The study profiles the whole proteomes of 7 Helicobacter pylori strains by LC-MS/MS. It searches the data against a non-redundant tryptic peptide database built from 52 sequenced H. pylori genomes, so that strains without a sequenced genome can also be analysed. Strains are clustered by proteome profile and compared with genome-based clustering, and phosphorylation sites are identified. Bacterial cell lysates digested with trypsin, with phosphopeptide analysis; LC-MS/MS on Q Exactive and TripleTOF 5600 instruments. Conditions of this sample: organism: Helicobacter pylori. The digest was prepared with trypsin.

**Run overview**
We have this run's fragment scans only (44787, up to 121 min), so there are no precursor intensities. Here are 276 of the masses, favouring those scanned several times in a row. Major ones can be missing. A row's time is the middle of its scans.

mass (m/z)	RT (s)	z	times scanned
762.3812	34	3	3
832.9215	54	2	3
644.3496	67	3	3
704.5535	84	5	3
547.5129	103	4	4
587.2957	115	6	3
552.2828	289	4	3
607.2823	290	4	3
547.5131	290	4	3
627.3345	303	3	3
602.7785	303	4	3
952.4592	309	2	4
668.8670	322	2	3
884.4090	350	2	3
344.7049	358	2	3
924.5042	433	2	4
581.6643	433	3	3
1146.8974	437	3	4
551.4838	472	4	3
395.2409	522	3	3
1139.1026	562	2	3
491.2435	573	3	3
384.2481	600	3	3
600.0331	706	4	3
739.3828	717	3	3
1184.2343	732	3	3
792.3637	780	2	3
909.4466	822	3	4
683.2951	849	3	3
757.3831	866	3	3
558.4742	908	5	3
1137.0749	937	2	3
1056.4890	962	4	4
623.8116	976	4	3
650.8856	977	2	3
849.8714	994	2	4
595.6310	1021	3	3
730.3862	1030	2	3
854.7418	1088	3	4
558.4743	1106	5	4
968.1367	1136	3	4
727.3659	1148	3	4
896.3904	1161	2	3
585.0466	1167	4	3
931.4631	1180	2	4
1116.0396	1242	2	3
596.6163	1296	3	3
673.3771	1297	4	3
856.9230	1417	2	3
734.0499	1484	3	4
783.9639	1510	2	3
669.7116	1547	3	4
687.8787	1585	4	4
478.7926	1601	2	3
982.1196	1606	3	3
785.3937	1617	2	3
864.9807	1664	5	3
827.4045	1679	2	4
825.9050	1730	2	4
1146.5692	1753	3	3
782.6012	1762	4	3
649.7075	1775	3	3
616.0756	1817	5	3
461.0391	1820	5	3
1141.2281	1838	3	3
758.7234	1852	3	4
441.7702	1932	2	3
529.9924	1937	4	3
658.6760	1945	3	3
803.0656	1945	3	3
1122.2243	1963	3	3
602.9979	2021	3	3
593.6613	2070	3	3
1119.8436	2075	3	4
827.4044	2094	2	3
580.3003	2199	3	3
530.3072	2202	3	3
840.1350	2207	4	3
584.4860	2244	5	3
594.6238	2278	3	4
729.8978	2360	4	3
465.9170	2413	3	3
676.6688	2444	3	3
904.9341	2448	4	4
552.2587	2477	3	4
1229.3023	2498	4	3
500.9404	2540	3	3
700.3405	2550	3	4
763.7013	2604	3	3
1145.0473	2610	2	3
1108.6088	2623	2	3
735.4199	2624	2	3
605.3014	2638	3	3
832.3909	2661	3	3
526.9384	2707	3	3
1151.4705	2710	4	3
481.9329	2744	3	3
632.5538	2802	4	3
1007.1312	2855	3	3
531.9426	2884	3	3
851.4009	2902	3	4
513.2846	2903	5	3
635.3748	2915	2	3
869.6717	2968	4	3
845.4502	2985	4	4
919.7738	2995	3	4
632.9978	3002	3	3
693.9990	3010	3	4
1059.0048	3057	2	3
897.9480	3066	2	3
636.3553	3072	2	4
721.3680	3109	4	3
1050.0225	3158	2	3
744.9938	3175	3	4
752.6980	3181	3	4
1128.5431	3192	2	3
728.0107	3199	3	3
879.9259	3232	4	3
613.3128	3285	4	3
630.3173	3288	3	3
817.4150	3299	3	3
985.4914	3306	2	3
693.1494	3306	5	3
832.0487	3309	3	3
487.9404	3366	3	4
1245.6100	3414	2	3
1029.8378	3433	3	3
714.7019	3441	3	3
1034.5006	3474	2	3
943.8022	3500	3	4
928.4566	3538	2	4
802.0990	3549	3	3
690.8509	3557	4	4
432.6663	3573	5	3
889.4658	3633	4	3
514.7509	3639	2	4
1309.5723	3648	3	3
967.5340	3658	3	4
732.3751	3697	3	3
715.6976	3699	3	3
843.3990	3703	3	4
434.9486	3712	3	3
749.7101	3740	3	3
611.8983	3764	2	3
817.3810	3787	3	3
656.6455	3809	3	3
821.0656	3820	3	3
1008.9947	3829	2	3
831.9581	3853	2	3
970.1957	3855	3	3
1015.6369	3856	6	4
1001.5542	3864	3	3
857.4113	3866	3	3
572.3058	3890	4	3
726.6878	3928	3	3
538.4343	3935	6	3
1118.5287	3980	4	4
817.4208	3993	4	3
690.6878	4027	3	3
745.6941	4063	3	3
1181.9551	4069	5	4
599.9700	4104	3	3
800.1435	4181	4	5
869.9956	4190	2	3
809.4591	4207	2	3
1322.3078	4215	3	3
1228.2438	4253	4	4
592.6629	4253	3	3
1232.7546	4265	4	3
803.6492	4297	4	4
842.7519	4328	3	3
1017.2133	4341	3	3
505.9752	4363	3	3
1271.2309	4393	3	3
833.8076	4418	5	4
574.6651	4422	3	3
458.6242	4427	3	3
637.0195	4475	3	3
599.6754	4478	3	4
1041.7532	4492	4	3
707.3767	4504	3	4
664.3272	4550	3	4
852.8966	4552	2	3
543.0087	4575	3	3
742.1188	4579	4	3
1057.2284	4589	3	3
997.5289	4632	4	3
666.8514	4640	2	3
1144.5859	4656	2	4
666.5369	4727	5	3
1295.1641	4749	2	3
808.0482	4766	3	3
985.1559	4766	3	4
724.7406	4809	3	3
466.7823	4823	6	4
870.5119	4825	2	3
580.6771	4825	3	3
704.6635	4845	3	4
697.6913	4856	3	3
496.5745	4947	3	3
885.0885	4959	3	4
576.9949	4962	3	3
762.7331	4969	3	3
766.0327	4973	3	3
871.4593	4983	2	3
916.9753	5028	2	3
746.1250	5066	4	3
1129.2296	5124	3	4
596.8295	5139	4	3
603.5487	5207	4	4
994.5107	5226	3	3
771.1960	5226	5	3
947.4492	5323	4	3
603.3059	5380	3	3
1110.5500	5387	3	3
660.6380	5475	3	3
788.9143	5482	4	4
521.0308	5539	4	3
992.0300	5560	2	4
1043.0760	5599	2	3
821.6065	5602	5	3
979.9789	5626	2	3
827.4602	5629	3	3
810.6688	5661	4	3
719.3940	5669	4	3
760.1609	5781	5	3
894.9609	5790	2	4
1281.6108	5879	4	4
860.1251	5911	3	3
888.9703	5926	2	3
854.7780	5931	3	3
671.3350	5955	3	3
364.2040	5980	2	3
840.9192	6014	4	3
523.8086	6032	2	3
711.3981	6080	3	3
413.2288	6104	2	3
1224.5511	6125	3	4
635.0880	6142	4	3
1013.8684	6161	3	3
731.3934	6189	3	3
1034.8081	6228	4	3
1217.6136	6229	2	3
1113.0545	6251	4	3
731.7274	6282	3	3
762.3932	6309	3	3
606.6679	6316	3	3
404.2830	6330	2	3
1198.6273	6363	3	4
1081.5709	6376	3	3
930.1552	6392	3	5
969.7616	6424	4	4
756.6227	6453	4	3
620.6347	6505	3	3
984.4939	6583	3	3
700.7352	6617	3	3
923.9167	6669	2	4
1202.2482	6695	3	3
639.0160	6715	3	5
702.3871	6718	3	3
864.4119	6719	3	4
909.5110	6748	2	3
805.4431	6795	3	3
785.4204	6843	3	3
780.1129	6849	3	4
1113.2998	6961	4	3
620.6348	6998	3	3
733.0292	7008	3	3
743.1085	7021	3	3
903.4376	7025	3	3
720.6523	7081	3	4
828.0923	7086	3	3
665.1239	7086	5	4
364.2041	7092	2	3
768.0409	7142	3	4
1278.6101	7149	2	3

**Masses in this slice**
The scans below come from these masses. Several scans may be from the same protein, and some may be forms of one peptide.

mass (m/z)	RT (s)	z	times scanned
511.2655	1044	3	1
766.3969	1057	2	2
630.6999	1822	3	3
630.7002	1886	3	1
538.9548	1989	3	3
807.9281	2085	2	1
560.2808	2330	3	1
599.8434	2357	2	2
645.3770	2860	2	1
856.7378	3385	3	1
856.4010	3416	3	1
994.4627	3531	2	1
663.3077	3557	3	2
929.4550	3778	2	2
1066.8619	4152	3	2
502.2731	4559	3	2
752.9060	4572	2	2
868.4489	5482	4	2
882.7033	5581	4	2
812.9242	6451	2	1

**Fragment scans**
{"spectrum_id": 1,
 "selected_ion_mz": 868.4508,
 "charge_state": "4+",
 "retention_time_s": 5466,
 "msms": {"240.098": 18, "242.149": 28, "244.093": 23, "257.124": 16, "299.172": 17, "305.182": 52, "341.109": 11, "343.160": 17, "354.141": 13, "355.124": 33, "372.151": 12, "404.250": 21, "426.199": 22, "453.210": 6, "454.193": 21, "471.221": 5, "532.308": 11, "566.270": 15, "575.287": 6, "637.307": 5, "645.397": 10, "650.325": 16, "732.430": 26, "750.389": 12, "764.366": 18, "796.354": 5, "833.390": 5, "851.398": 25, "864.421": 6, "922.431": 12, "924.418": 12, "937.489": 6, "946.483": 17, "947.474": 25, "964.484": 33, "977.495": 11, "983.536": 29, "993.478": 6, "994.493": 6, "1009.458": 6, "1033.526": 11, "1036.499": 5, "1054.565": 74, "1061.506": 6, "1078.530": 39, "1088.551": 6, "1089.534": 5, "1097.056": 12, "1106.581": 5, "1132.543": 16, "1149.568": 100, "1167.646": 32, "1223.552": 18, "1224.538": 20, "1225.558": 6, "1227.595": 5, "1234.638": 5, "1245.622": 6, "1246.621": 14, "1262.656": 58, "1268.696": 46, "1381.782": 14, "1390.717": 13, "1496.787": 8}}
Annotation: 242.149 is internal-LQ, 244.093 is internal-EN, 257.124 is internal-QQ, 299.172 is internal-INA, 305.182 is y3, 343.160 is internal-VEN, 372.151 is internal-QQD, 404.250 is y4, 426.199 is b8(2+), 471.221 is internal-QQDV, 532.308 is y5, 575.287 is b11(2+), 645.397 is y6, 650.325 is b6, 732.430 is y7, 764.366 is b7, 833.390 is b8-H2O, 851.398 is b8, 946.483 is b9-H2O, 964.484 is b9, 983.536 is y9, 1036.499 is b19-H2O(2+), 1054.565 is y10, 1061.506 is b10-NH3, 1078.530 is b10, 1132.543 is b11-NH3, 1149.568 is b11, 1167.646 is y11, 1245.622 is b12-NH3, 1262.656 is b12, 1268.696 is y12, 1381.782 is y13, 1390.717 is b13
Leading candidate: GVENIHNSINALQQDVQDNLTIANHSLQVSAK [near certain]
Source protein: a variant or close relative of Methyl-accepting chemotaxis protein (TlpA) (A0A6F8EBP9)

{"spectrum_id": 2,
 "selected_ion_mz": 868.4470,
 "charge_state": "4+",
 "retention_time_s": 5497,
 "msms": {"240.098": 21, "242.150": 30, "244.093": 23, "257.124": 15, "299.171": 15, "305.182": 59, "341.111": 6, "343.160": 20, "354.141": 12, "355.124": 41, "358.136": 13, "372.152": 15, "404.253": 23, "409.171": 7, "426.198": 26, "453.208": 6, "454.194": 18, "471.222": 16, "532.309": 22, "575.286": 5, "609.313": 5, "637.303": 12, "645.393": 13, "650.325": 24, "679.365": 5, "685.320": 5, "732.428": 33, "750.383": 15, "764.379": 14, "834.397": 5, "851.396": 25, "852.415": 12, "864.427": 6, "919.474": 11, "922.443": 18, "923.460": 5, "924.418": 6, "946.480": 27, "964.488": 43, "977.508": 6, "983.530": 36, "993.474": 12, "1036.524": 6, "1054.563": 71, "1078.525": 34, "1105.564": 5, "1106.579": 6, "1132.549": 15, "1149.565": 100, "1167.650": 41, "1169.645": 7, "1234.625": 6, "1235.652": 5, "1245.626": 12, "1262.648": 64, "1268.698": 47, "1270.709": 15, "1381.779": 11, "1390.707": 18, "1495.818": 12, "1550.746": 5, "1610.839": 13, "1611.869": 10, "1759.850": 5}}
The same precursor as scan 1. Recurring here: scan 1's y5, y6, y7, y9, y10, y11, y12 and y13.
Annotation: 242.150 is internal-LQ, 244.093 is internal-EN, 257.124 is internal-QQ, 299.171 is internal-INA, 305.182 is y3, 343.160 is internal-VEN, 358.136 is internal-QDN, 372.152 is internal-QQD, 404.253 is y4, 426.198 is b8(2+), 471.222 is internal-QQDV, 532.309 is y5, 575.286 is b11(2+), 645.393 is y6, 650.325 is b6, 732.428 is y7, 764.379 is b7, 851.396 is b8, 922.443 is b17-NH3(2+), 946.480 is b9-H2O, 964.488 is b9, 983.530 is y9, 1054.563 is y10, 1078.525 is b10, 1105.564 is y30(3+), 1132.549 is b11-NH3, 1149.565 is b11, 1167.650 is y11, 1245.626 is b12-NH3, 1262.648 is b12, 1268.698 is y12, 1381.779 is y13, 1390.707 is b13, 1495.818 is y14, 1610.839 is y15
Leading candidate: GVENIHNSINALQQDVQDNLTIANHSLQVSAK [near certain]
Source protein: a variant or close relative of Methyl-accepting chemotaxis protein (TlpA) (A0A6F8EBP9)

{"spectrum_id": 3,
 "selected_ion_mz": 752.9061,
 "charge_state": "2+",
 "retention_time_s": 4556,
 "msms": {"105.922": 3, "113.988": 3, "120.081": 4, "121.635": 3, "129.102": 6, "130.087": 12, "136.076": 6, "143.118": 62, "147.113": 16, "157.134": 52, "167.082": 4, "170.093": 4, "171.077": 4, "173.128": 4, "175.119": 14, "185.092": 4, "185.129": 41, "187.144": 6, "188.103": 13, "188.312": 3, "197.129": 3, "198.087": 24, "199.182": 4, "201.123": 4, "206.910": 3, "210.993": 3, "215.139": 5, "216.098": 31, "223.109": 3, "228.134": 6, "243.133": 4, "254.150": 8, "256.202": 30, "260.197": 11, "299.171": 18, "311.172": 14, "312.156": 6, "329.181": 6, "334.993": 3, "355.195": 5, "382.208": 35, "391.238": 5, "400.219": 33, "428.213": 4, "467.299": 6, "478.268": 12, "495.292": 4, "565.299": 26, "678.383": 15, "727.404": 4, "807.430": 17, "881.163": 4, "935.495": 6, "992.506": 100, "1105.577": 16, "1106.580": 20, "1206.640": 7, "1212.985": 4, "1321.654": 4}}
Annotation: 129.102 is y1-H2O, 130.087 is y1-NH3, 147.113 is y1, 157.134 is a2, 173.128 is internal-IS-CO, 185.129 is b2, 187.144 is internal-TL-CO, 188.103 is internal-NT-CO, 197.129 is internal-TL-H2O, 198.087 is internal-NT-H2O, 201.123 is internal-IS, 215.139 is internal-TL, 216.098 is internal-NT, 228.134 is internal-LN, 243.133 is internal-EI, 260.197 is y2, 299.171 is b3, 311.172 is internal-LNT-H2O, 329.181 is internal-LNT, 382.208 is b4-H2O, 391.238 is y3, 400.219 is b4, 428.213 is internal-LGQE, 478.268 is y4, 495.292 is b5-H2O, 565.299 is y5, 678.383 is y6, 807.430 is y7, 935.495 is y8, 992.506 is y9, 1105.577 is y10, 1106.580 is y10 iso1, 1206.640 is y11
Leading candidate: ALNTLGQEISSMLK [near certain]
Source protein: Methyl-accepting chemotaxis protein (TlpA) (A0A6F8EBP9)

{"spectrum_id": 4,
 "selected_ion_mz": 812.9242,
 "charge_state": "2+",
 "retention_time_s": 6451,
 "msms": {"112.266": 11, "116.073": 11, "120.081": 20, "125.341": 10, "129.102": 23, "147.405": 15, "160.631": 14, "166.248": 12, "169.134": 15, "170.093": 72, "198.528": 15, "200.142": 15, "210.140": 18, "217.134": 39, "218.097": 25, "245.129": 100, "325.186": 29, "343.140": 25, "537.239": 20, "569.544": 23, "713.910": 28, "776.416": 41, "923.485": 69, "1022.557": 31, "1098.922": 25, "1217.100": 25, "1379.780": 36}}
Annotation: 120.081 is imm(F), 129.102 is y1-H2O, 218.097 is a2, 343.140 is b3, 776.416 is y7, 923.485 is y8, 1022.557 is y9, 1379.780 is y12
Leading candidate: NMPFIVFALESQTK [very likely]
Source protein: DNA polymerase I (polA, P56105)

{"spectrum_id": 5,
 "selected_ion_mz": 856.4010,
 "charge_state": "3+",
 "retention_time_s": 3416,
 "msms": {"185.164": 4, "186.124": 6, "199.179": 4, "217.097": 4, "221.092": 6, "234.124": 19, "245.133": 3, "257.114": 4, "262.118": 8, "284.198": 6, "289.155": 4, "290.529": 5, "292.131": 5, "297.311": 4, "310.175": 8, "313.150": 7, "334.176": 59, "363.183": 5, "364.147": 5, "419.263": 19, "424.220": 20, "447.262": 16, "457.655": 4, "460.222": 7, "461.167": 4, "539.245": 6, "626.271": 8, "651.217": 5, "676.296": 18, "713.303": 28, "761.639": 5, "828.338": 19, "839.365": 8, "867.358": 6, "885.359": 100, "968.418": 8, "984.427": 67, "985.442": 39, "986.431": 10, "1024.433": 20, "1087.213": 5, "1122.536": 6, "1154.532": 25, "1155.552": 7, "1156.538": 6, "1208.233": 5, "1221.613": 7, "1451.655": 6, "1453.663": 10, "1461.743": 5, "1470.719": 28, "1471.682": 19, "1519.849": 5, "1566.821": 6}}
Annotation: 221.092 is b2, 284.198 is internal-GIL, 292.131 is internal-YQ, 310.175 is y2, 313.150 is internal-PSQ, 334.176 is b3, 419.263 is a4, 424.220 is y3, 447.262 is b4, 460.222 is internal-PSQF, 539.245 is y4, 626.271 is y5, 676.296 is internal-PSQFTD, 713.303 is y6, 828.338 is y7, 867.358 is y8-H2O, 885.359 is y8, 984.427 is y9, 1122.536 is b10, 1154.532 is y11, 1453.663 is b13-NH3
Leading candidate: YGILPSQFTDYQGIVGDSSDNYK [near certain]
Source protein: DNA polymerase I (polA, P56105)

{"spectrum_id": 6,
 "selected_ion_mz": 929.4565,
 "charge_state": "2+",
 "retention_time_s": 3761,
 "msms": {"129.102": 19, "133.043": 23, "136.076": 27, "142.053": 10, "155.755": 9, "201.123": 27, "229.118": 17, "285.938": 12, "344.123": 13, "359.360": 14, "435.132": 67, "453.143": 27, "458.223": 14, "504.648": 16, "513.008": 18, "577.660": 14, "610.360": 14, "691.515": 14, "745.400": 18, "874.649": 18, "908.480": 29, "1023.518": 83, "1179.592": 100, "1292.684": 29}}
Annotation: 133.043 is imm(C(cam)), 136.076 is imm(Y), 435.132 is b3-H2O, 453.143 is b3, 458.223 is internal-SQIE, 908.480 is y7, 1023.518 is y8, 1179.592 is y10, 1292.684 is y11
Leading candidate: EYC(cam)LLGVDYSQIELR [very likely]
Source protein: DNA polymerase I (polA, P56105)

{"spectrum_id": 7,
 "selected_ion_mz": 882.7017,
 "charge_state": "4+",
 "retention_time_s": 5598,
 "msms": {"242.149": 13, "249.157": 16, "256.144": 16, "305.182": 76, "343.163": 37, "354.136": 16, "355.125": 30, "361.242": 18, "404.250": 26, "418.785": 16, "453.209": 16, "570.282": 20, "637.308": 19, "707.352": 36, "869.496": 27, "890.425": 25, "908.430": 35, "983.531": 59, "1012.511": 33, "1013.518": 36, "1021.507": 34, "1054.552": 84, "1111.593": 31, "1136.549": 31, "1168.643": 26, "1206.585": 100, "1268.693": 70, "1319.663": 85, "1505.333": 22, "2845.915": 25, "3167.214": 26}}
Annotation: 242.149 is internal-LQ, 305.182 is y3, 343.163 is b3, 404.250 is y4, 570.282 is b5, 707.352 is b6, 869.496 is y8, 890.425 is b8-H2O, 908.430 is b8, 983.531 is y9, 1021.507 is b9, 1054.552 is y10, 1206.585 is b11, 1268.693 is y12, 1319.663 is b12
Leading candidate: (cam)-GVENIHNSINALQQDVQDNLTIANHSLQVSAK [toss-up]
Source protein: a variant or close relative of Methyl-accepting chemotaxis protein (TlpA) (A0A6F8EBP9), if the peptide is right

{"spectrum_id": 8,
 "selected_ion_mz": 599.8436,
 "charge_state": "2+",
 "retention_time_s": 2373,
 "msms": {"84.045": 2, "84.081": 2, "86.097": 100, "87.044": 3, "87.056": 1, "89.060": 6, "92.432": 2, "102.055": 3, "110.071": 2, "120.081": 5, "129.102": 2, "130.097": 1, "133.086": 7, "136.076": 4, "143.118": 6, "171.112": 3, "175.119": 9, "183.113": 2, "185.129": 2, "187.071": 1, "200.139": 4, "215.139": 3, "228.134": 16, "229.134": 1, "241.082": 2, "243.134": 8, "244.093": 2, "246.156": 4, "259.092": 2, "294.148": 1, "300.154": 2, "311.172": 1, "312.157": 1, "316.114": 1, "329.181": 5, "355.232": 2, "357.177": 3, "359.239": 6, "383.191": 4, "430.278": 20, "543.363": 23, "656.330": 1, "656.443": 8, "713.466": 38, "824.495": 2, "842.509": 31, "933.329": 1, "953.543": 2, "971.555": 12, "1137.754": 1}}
Annotation: 84.045 is imm(E-H2O), 86.097 is imm(L/I), 87.056 is a2, 102.055 is imm(E), 143.118 is internal-GL-CO, 171.112 is internal-GL, 175.119 is y1, 185.129 is internal-LA, 187.071 is internal-EG, 200.139 is a3, 215.139 is internal-LE-CO, 228.134 is b3, 241.082 is internal-EE-H2O, 243.134 is internal-LE, 246.156 is y2, 259.092 is internal-EE, 300.154 is internal-GLE, 316.114 is internal-EEG, 329.181 is a4, 355.232 is internal-GLLA, 357.177 is b4, 359.239 is y3, 430.278 is y4, 543.363 is y5, 656.330 is b7, 656.443 is y6, 713.466 is y7, 824.495 is y8-H2O, 842.509 is y8, 971.555 is y9
Leading candidate: GGLEEGLLALAR [near certain]
Source protein: a variant or close relative of DNA polymerase I (polA, P56105)

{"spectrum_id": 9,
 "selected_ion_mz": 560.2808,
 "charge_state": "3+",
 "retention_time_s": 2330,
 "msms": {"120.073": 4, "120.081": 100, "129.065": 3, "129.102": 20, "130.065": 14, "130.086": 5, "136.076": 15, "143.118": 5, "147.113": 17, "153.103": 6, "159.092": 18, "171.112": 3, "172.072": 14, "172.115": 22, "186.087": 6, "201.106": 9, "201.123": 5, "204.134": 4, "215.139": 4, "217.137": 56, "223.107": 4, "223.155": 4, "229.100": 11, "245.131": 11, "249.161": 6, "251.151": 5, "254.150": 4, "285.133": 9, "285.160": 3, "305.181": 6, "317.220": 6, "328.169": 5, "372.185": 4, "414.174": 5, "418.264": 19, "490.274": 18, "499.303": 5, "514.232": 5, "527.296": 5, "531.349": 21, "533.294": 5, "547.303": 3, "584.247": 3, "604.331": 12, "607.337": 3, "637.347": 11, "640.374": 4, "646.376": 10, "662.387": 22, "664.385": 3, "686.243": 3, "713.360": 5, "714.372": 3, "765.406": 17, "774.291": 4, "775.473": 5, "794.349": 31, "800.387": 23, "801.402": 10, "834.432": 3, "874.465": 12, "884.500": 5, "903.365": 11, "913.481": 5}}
Annotation: 120.081 is imm(F), 129.102 is y1-H2O, 130.086 is y1-NH3, 147.113 is y1, 159.092 is imm(W), 201.123 is y4-NH3(2+), 285.133 is b2, 317.220 is y3, 414.174 is b3, 418.264 is y4, 531.349 is y5, 584.247 is b5-H2O, 662.387 is y6, 775.473 is y7, 903.365 is b7
Leading candidate: FHETSWDIMLTGLK at M+1 [near certain]
Source protein: Amino acid ABC transporter substrate-binding protein (EC518_06460, A0A438XNQ1)

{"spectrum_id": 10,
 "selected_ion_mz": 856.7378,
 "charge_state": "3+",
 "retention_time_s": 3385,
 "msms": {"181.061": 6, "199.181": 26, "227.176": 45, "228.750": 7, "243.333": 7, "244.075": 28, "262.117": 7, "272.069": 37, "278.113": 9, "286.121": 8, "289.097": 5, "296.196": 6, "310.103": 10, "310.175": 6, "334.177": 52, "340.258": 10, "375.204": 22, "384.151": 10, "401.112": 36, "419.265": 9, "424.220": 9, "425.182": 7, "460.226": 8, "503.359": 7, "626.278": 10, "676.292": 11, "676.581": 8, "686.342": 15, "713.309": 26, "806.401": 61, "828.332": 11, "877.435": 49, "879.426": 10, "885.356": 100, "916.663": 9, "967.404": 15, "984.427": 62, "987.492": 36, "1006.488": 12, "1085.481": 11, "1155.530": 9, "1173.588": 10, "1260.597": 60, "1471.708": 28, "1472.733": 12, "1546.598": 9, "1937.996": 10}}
Annotation: 310.175 is y2, 334.177 is b3, 424.220 is y3, 626.278 is y5, 676.292 is internal-PSQFTD, 713.309 is y6, 828.332 is y7, 885.356 is y8, 967.404 is y9-NH3, 984.427 is y9
Leading candidate: YGILPSQFTDYQGIVGDSSDNYK at M+1 [very likely]
Source protein: DNA polymerase I (polA, P56105)

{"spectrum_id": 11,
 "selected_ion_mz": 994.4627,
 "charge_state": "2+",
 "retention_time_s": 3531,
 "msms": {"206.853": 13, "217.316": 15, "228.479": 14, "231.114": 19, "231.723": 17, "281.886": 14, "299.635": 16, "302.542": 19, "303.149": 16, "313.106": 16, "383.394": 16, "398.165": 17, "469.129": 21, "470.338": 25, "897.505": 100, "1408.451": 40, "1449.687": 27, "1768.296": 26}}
Annotation: 470.338 is y4, 897.505 is y8, 1449.687 is y13
Leading candidate: EFDFSSC(cam)AFPSENPLLK [toss-up]
Source protein: a variant or close relative of DNA polymerase I (polA, P56105), if the peptide is right

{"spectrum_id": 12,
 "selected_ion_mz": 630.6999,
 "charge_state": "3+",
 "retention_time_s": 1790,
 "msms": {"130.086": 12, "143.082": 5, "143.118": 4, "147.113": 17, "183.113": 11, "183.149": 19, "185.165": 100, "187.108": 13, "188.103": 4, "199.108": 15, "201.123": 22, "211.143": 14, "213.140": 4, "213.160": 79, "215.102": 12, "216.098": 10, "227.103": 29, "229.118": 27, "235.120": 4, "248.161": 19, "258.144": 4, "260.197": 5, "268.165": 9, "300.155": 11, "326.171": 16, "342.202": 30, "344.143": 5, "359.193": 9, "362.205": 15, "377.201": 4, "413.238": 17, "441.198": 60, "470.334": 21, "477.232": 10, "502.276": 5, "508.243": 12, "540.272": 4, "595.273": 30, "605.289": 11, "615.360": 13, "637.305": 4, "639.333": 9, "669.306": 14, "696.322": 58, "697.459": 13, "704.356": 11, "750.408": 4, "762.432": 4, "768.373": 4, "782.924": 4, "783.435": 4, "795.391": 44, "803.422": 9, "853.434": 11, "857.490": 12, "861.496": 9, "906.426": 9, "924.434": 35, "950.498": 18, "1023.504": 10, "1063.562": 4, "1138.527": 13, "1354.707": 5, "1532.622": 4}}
Annotation: 130.086 is y1-NH3, 147.113 is y1, 185.165 is a2, 213.160 is b2, 258.144 is y2-NH3, 268.165 is internal-PLG, 362.205 is y3, 477.232 is y4, 502.276 is internal-PLGPH, 605.289 is y5, 615.360 is internal-PLGPHL, 704.356 is y6, 782.924 is y14(2+), 803.422 is y7, 950.498 is y8, 1063.562 is y9, 1354.707 is y12
Leading candidate: IVLPLGPHLFVVQDSQK [near certain]
Source protein: a variant or close relative of Putative (jhp_0631, Q9ZLE9)

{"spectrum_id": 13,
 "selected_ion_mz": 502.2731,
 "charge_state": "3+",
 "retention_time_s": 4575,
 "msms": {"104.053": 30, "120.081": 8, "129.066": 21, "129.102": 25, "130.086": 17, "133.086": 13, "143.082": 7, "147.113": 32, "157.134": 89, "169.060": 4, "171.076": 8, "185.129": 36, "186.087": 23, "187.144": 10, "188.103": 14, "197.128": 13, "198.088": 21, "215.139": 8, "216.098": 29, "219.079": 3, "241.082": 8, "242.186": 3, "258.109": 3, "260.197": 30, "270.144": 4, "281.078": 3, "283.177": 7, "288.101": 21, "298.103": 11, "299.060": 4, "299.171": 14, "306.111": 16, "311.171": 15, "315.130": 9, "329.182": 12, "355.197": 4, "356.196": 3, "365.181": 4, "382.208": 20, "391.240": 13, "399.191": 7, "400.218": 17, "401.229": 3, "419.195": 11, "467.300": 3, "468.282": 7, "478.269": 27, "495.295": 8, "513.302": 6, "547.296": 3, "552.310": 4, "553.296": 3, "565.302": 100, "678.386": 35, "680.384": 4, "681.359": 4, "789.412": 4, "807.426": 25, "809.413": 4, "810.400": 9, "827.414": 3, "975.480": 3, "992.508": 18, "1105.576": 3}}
The same neutral mass as scan 3, at another charge and at about the same time. Recurring here: scan 3's y1, y2, y3, y4, y5, y6, y7 and y9.
Annotation: 104.053 is imm(M), 129.102 is y1-H2O, 130.086 is y1-NH3, 147.113 is y1, 157.134 is a2, 185.129 is b2, 186.087 is internal-GQ, 187.144 is internal-TL-CO, 188.103 is internal-NT-CO, 197.128 is internal-TL-H2O, 198.088 is internal-NT-H2O, 215.139 is internal-TL, 216.098 is internal-NT, 219.079 is internal-SM, 242.186 is y2-H2O, 258.109 is internal-QE, 260.197 is y2, 288.101 is internal-SSM-H2O, 299.171 is b3, 306.111 is internal-SSM, 311.171 is internal-LNT-H2O, 315.130 is internal-GQE, 329.182 is internal-LNT, 382.208 is b4-H2O, 391.240 is y3, 400.218 is b4, 419.195 is internal-ISSM, 478.269 is y4, 495.295 is b5-H2O, 513.302 is b5, 547.296 is y5-H2O, 552.310 is b6-H2O, 553.296 is y10(2+), 565.302 is y5, 678.386 is y6, 681.359 is b7-NH3, 789.412 is y7-H2O, 807.426 is y7, 809.413 is b8-H2O, 810.400 is b8-NH3, 975.480 is y9-NH3, 992.508 is y9
Leading candidate: ALNTLGQEISSMLK [near certain]
Source protein: Methyl-accepting chemotaxis protein (TlpA) (A0A6F8EBP9)

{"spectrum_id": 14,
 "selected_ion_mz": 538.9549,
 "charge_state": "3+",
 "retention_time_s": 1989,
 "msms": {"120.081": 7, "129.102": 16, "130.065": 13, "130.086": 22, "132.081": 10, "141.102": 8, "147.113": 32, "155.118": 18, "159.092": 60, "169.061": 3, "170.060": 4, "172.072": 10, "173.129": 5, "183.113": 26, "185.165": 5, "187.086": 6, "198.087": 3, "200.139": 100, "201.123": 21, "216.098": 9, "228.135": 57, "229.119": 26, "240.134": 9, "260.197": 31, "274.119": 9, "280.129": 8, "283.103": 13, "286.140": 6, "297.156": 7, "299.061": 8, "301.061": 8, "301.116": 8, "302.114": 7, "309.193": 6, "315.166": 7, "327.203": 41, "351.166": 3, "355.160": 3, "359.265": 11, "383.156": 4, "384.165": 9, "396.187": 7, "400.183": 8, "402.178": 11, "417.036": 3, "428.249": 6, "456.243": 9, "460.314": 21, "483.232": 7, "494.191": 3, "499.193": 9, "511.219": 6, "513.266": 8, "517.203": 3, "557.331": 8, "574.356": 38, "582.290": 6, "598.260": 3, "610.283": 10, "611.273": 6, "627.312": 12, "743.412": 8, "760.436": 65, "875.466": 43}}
Annotation: 129.102 is y1-H2O, 130.086 is y1-NH3, 147.113 is y1, 159.092 is imm(W), 172.072 is internal-GN, 173.129 is internal-TV-CO, 183.113 is internal-TV-H2O, 198.087 is internal-NT-H2O, 200.139 is a2, 201.123 is internal-TV, 216.098 is internal-NT, 228.135 is b2, 229.119 is internal-VE, 260.197 is y2, 274.119 is internal-DW-CO, 283.103 is internal-EGN-H2O, 286.140 is internal-VEG, 297.156 is internal-NTV-H2O, 301.116 is internal-EGN, 302.114 is internal-DW, 309.193 is b3-H2O, 315.166 is internal-NTV, 327.203 is b3, 359.265 is y3, 384.165 is internal-WNT-H2O, 400.183 is internal-VEGN, 402.178 is internal-WNT, 428.249 is a4, 456.243 is b4, 460.314 is y4, 513.266 is b5, 517.203 is internal-DWNT, 557.331 is y5-NH3, 574.356 is y5, 610.283 is b6-NH3, 627.312 is b6, 743.412 is y6-NH3, 760.436 is y6, 875.466 is y7
Leading candidate: NLVEGNLDWNTVLK [near certain]
Source protein: Putative (jhp_0631, Q9ZLE9)

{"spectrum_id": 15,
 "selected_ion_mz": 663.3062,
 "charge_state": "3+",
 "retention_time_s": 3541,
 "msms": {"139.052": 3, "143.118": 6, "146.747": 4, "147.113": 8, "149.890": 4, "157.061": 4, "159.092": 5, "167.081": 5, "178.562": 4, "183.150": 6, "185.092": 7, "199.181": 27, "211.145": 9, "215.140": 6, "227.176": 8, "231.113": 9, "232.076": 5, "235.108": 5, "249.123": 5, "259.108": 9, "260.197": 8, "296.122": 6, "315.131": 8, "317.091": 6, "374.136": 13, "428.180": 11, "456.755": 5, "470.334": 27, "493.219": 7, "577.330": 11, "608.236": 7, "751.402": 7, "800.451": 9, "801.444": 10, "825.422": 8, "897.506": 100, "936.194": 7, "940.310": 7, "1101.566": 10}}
Annotation: 147.113 is y1, 167.081 is internal-PS-H2O, 183.150 is internal-PL-CO, 185.092 is internal-PS, 199.181 is internal-LL-CO, 211.145 is internal-PL, 227.176 is internal-LL, 232.076 is internal-C(cam)A, 235.108 is internal-FS, 249.123 is a2, 259.108 is b2-H2O, 260.197 is y2, 374.136 is b3-H2O, 428.180 is internal-PSEN, 470.334 is y4, 608.236 is b5-H2O, 800.451 is y7, 897.506 is y8
Leading candidate: EFDFSSC(cam)AFPSENPLLK [very likely]
Source protein: a variant or close relative of DNA polymerase I (polA, P56105)

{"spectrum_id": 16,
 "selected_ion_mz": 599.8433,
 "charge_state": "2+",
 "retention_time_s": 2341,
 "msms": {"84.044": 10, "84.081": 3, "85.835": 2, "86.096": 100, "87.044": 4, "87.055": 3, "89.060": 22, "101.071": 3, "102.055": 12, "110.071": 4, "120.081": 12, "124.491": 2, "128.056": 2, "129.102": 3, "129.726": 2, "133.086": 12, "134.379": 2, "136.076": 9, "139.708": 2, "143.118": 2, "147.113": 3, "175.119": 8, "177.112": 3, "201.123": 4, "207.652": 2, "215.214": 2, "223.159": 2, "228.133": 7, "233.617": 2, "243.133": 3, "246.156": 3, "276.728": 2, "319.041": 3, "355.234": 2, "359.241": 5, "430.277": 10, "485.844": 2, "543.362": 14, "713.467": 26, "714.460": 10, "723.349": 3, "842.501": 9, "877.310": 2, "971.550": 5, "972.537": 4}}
Same precursor as scan 8. Recurring here: that scan's y1, y2, y3, y4, y5, y7, y8 and y9.
Annotation: 84.044 is imm(E-H2O), 86.096 is imm(L/I), 87.055 is a2, 102.055 is imm(E), 175.119 is y1, 228.133 is b3, 243.133 is internal-LE, 246.156 is y2, 355.234 is internal-GLLA, 359.241 is y3, 430.277 is y4, 543.362 is y5, 713.467 is y7, 842.501 is y8, 971.550 is y9
Leading candidate: GGLEEGLLALAR [near certain]
Source protein: a variant or close relative of DNA polymerase I (polA, P56105)

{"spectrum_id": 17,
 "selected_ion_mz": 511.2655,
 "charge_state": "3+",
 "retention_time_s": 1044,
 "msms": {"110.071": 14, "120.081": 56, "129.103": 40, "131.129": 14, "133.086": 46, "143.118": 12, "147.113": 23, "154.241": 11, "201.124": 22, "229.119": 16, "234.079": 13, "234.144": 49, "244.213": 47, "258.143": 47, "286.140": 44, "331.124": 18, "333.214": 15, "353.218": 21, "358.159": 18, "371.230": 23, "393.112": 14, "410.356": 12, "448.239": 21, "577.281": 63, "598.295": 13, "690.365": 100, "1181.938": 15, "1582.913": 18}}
Annotation: 129.103 is y1-H2O, 147.113 is y1, 201.124 is a2, 229.119 is b2, 234.144 is y2, 258.143 is a3, 286.140 is b3, 331.124 is internal-SQD, 333.214 is y3, 358.159 is internal-LED, 448.239 is y4, 577.281 is y5, 690.365 is y6
Leading candidate: IDGISQDILEDVSK [near certain]
Source protein: Methyl-accepting chemotaxis protein (TlpA) (A0A6F8EBP9)

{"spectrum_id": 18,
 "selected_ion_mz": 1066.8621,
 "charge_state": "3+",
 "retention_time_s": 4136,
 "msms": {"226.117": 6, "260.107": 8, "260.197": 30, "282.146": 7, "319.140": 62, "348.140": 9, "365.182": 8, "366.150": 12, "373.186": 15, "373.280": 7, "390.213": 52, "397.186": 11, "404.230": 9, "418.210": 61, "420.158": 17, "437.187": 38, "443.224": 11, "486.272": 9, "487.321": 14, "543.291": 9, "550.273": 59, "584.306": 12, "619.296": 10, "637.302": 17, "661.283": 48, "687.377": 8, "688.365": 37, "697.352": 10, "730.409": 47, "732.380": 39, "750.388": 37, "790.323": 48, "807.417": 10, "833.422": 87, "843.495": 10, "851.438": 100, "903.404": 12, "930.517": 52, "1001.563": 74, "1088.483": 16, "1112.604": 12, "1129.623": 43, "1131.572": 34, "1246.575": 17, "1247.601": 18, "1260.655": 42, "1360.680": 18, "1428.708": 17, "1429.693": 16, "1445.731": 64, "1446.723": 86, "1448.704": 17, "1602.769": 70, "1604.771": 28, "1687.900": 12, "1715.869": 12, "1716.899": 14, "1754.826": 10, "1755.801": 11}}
Annotation: 260.107 is internal-QM, 260.197 is y2, 282.146 is internal-PPS, 348.140 is b3-H2O, 366.150 is b3, 373.280 is y3, 420.158 is b4-NH3, 437.187 is b4, 487.321 is y4, 550.273 is b5, 619.296 is b6-H2O, 637.302 is b6, 661.283 is internal-PPSTYD, 730.409 is y6, 732.380 is b7-H2O, 750.388 is b7, 833.422 is b8-H2O, 843.495 is y7, 851.438 is b8, 930.517 is y8, 1001.563 is y9, 1112.604 is y10-NH3, 1129.623 is y10, 1260.655 is y11, 1428.708 is y13-NH3, 1445.731 is y13, 1446.723 is y13 iso1
Leading candidate: NNHAISLTPPSTYDEIGQMQASINENILK [near certain]
Source protein: a variant or close relative of Methyl-accepting chemotaxis protein (TlpA) (A0A6F8EBP9)

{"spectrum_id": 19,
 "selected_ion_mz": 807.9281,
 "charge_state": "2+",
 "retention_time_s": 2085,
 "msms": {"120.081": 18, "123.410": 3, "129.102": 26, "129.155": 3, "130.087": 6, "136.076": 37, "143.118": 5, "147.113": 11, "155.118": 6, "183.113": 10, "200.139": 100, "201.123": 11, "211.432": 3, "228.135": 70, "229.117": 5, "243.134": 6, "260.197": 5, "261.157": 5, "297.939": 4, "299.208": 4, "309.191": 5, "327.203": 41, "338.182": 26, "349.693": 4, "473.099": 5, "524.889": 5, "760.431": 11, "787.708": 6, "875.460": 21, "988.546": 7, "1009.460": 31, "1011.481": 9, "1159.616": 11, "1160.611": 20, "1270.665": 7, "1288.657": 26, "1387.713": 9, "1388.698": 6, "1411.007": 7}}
The same neutral mass as scan 14, at another charge, but 2 min later. Shared peaks include that scan's b2, b3, y1, y2, y6 and y7.
Annotation: 129.102 is y1-H2O, 130.087 is y1-NH3, 147.113 is y1, 183.113 is internal-TV-H2O, 200.139 is a2, 201.123 is internal-TV, 228.135 is b2, 229.117 is internal-VE, 260.197 is y2, 299.208 is a3, 309.191 is b3-H2O, 327.203 is b3, 760.431 is y6, 875.460 is y7, 988.546 is y8, 1159.616 is y10, 1288.657 is y11, 1387.713 is y12
Leading candidate: NLVEGNLDWNTVLK [near certain]
Source protein: Putative (jhp_0631, Q9ZLE9)

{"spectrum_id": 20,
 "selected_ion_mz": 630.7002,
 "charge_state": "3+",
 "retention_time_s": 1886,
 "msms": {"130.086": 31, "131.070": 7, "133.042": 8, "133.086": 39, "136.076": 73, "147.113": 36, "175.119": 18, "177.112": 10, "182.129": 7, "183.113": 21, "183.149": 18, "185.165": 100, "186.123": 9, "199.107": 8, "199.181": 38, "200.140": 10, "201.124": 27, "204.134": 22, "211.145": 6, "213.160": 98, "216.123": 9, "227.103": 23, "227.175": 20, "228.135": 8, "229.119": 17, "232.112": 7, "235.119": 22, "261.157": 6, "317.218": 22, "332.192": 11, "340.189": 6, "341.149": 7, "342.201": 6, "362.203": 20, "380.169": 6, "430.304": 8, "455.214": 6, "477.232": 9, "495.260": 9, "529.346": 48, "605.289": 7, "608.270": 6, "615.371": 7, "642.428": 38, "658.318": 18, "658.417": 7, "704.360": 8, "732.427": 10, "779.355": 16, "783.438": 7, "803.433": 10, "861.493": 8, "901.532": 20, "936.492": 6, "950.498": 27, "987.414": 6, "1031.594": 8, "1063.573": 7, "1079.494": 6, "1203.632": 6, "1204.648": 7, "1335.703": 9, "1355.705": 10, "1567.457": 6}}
Same precursor as scan 12, but 2 min later. Shared peaks include that scan's y1, y3, y4, y5, y6, y7, y8 and y9.
Annotation: 130.086 is y1-NH3, 147.113 is y1, 185.165 is a2, 213.160 is b2, 362.203 is y3, 477.232 is y4, 605.289 is y5, 704.360 is y6, 803.433 is y7, 950.498 is y8, 1063.573 is y9
Leading candidate: IVLPLGPHLFVVQDSQK [near certain]
Source protein: a variant or close relative of Putative (jhp_0631, Q9ZLE9)

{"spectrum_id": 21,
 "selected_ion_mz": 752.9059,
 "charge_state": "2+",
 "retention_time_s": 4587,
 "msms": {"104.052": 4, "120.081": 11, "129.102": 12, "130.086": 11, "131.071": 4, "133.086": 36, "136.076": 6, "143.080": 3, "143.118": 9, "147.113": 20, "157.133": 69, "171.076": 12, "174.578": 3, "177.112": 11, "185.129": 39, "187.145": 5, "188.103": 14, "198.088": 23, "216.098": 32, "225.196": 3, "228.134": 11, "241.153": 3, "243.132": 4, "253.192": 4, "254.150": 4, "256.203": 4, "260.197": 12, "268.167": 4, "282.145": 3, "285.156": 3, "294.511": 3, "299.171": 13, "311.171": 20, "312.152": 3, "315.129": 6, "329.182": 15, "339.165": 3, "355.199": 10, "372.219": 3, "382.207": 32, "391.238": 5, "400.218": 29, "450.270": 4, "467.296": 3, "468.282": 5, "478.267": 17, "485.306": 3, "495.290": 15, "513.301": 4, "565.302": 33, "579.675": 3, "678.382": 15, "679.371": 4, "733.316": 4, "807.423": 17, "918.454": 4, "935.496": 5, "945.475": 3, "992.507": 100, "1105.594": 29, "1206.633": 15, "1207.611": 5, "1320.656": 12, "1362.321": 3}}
The same neutral mass as scan 13, at another charge and at about the same time. The peaks in common include scan 13's y1, y2, y3, y4, y5, y6, y7 and y9.
Annotation: 104.052 is imm(M), 129.102 is y1-H2O, 130.086 is y1-NH3, 147.113 is y1, 157.133 is a2, 185.129 is b2, 188.103 is internal-NT-CO, 198.088 is internal-NT-H2O, 216.098 is internal-NT, 228.134 is internal-LN, 243.132 is internal-EI, 260.197 is y2, 282.145 is b3-NH3, 299.171 is b3, 311.171 is internal-LNT-H2O, 315.129 is internal-GQE, 329.182 is internal-LNT, 382.207 is b4-H2O, 391.238 is y3, 400.218 is b4, 478.267 is y4, 485.306 is a5, 495.290 is b5-H2O, 513.301 is b5, 565.302 is y5, 678.382 is y6, 807.423 is y7, 918.454 is y8-NH3, 935.496 is y8, 992.507 is y9, 1105.594 is y10, 1206.633 is y11
Leading candidate: ALNTLGQEISSMLK [near certain]
Source protein: Methyl-accepting chemotaxis protein (TlpA) (A0A6F8EBP9)

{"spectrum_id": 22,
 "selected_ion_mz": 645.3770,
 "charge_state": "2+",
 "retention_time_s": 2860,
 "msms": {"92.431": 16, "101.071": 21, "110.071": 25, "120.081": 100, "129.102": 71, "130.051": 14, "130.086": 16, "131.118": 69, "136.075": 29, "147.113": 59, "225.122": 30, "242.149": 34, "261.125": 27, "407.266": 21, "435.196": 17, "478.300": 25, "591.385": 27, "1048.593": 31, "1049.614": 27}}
Annotation: 101.071 is imm(Q), 120.081 is imm(F), 129.102 is y1-H2O, 130.086 is y1-NH3, 147.113 is y1, 225.122 is b2-NH3, 242.149 is b2, 407.266 is y3, 478.300 is y4, 591.385 is y5, 1048.593 is y9
Leading candidate: IQDTQILAFLK [near certain]
Source protein: DNA polymerase I (polA, P56105)

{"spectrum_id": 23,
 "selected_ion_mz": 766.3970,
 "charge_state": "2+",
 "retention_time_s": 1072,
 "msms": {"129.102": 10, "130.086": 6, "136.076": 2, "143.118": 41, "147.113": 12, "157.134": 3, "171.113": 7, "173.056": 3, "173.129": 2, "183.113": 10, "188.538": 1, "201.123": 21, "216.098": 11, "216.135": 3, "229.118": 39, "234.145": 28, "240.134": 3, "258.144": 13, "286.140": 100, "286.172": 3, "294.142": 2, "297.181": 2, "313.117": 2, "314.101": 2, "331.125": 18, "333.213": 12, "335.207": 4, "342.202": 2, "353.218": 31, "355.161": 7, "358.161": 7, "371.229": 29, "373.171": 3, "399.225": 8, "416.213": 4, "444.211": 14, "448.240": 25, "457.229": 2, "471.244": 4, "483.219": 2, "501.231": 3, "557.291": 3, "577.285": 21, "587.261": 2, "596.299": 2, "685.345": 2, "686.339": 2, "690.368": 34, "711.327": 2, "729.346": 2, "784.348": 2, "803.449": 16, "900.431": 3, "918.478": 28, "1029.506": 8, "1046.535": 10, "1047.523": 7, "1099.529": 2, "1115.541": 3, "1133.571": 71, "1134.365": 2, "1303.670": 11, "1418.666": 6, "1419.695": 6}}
Same neutral mass as scan 17, at another charge and at about the same time. Shared peaks include scan 17's b2, b3, y1, y2, y3, y4, y5 and y6.
Annotation: 129.102 is y1-H2O, 130.086 is y1-NH3, 143.118 is internal-GI-CO, 147.113 is y1, 171.113 is internal-GI, 173.056 is internal-DG, 201.123 is a2, 216.098 is internal-SQ, 216.135 is y2-H2O, 229.118 is b2, 234.145 is y2, 258.144 is a3, 286.140 is b3, 313.117 is internal-SQD-H2O, 331.125 is internal-SQD, 333.213 is y3, 342.202 is internal-DIL, 358.161 is internal-LED, 371.229 is a4, 373.171 is internal-DGIS, 399.225 is b4, 444.211 is internal-ISQD, 448.240 is y4, 457.229 is internal-LEDV, 471.244 is internal-DILE, 577.285 is y5, 596.299 is b6-H2O, 690.368 is y6, 711.327 is b7-H2O, 729.346 is b7, 803.449 is y7, 918.478 is y8, 1029.506 is y9-NH3, 1046.535 is y9, 1133.571 is y10, 1303.670 is y12
Leading candidate: IDGISQDILEDVSK [near certain]
Source protein: Methyl-accepting chemotaxis protein (TlpA) (A0A6F8EBP9)

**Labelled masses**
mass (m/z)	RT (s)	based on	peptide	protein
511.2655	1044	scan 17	IDGISQDILEDVSK	Methyl-accepting chemotaxis protein (TlpA) (A0A6F8EBP9)
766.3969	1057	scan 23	IDGISQDILEDVSK	Methyl-accepting chemotaxis protein (TlpA) (A0A6F8EBP9)
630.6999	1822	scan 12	IVLPLGPHLFVVQDSQK	a variant or close relative of Putative (Q9ZLE9)
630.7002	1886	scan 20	IVLPLGPHLFVVQDSQK	a variant or close relative of Putative (Q9ZLE9)
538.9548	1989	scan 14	NLVEGNLDWNTVLK	Putative (Q9ZLE9)
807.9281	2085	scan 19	NLVEGNLDWNTVLK	Putative (Q9ZLE9)
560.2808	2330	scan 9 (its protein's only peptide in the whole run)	FHETSWDIMLTGLK at M+1	Amino acid ABC transporter substrate-binding protein (A0A438XNQ1) (rests on one peptide)
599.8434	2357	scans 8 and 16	GGLEEGLLALAR	a variant or close relative of polA
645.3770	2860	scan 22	IQDTQILAFLK	polA
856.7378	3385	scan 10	YGILPSQFTDYQGIVGDSSDNYK at M+1	polA
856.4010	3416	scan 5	YGILPSQFTDYQGIVGDSSDNYK	polA
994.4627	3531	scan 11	EFDFSSC(cam)AFPSENPLLK (uncertain)	a variant or close relative of polA, if the peptide is right
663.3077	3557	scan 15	EFDFSSC(cam)AFPSENPLLK	a variant or close relative of polA
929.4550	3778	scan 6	EYC(cam)LLGVDYSQIELR	polA
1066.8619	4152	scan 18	NNHAISLTPPSTYDEIGQMQASINENILK	a variant or close relative of Methyl-accepting chemotaxis protein (TlpA) (A0A6F8EBP9)
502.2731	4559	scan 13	ALNTLGQEISSMLK	Methyl-accepting chemotaxis protein (TlpA) (A0A6F8EBP9)
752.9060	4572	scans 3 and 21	ALNTLGQEISSMLK	Methyl-accepting chemotaxis protein (TlpA) (A0A6F8EBP9)
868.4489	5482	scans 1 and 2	GVENIHNSINALQQDVQDNLTIANHSLQVSAK	a variant or close relative of Methyl-accepting chemotaxis protein (TlpA) (A0A6F8EBP9)
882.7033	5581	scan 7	(cam)-GVENIHNSINALQQDVQDNLTIANHSLQVSAK (only a guess)	a variant or close relative of Methyl-accepting chemotaxis protein (TlpA) (A0A6F8EBP9), if the peptide is right
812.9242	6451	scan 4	NMPFIVFALESQTK	polA

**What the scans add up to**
- Scans 1, 2, 3, 13, 17, 18, 21 and 23: 4 peptides of Methyl-accepting chemotaxis protein (TlpA) (A0A6F8EBP9) or of its close relatives. Scan 7 may belong here too.
- Scans 4, 5, 6, 8, 10, 15, 16 and 22: 6 peptides of DNA polymerase I (polA, P56105) or of its close relatives. Scan 11 may belong here too.
- Scans 12, 14, 19 and 20: 2 peptides of Putative (jhp_0631, Q9ZLE9) or of its close relatives.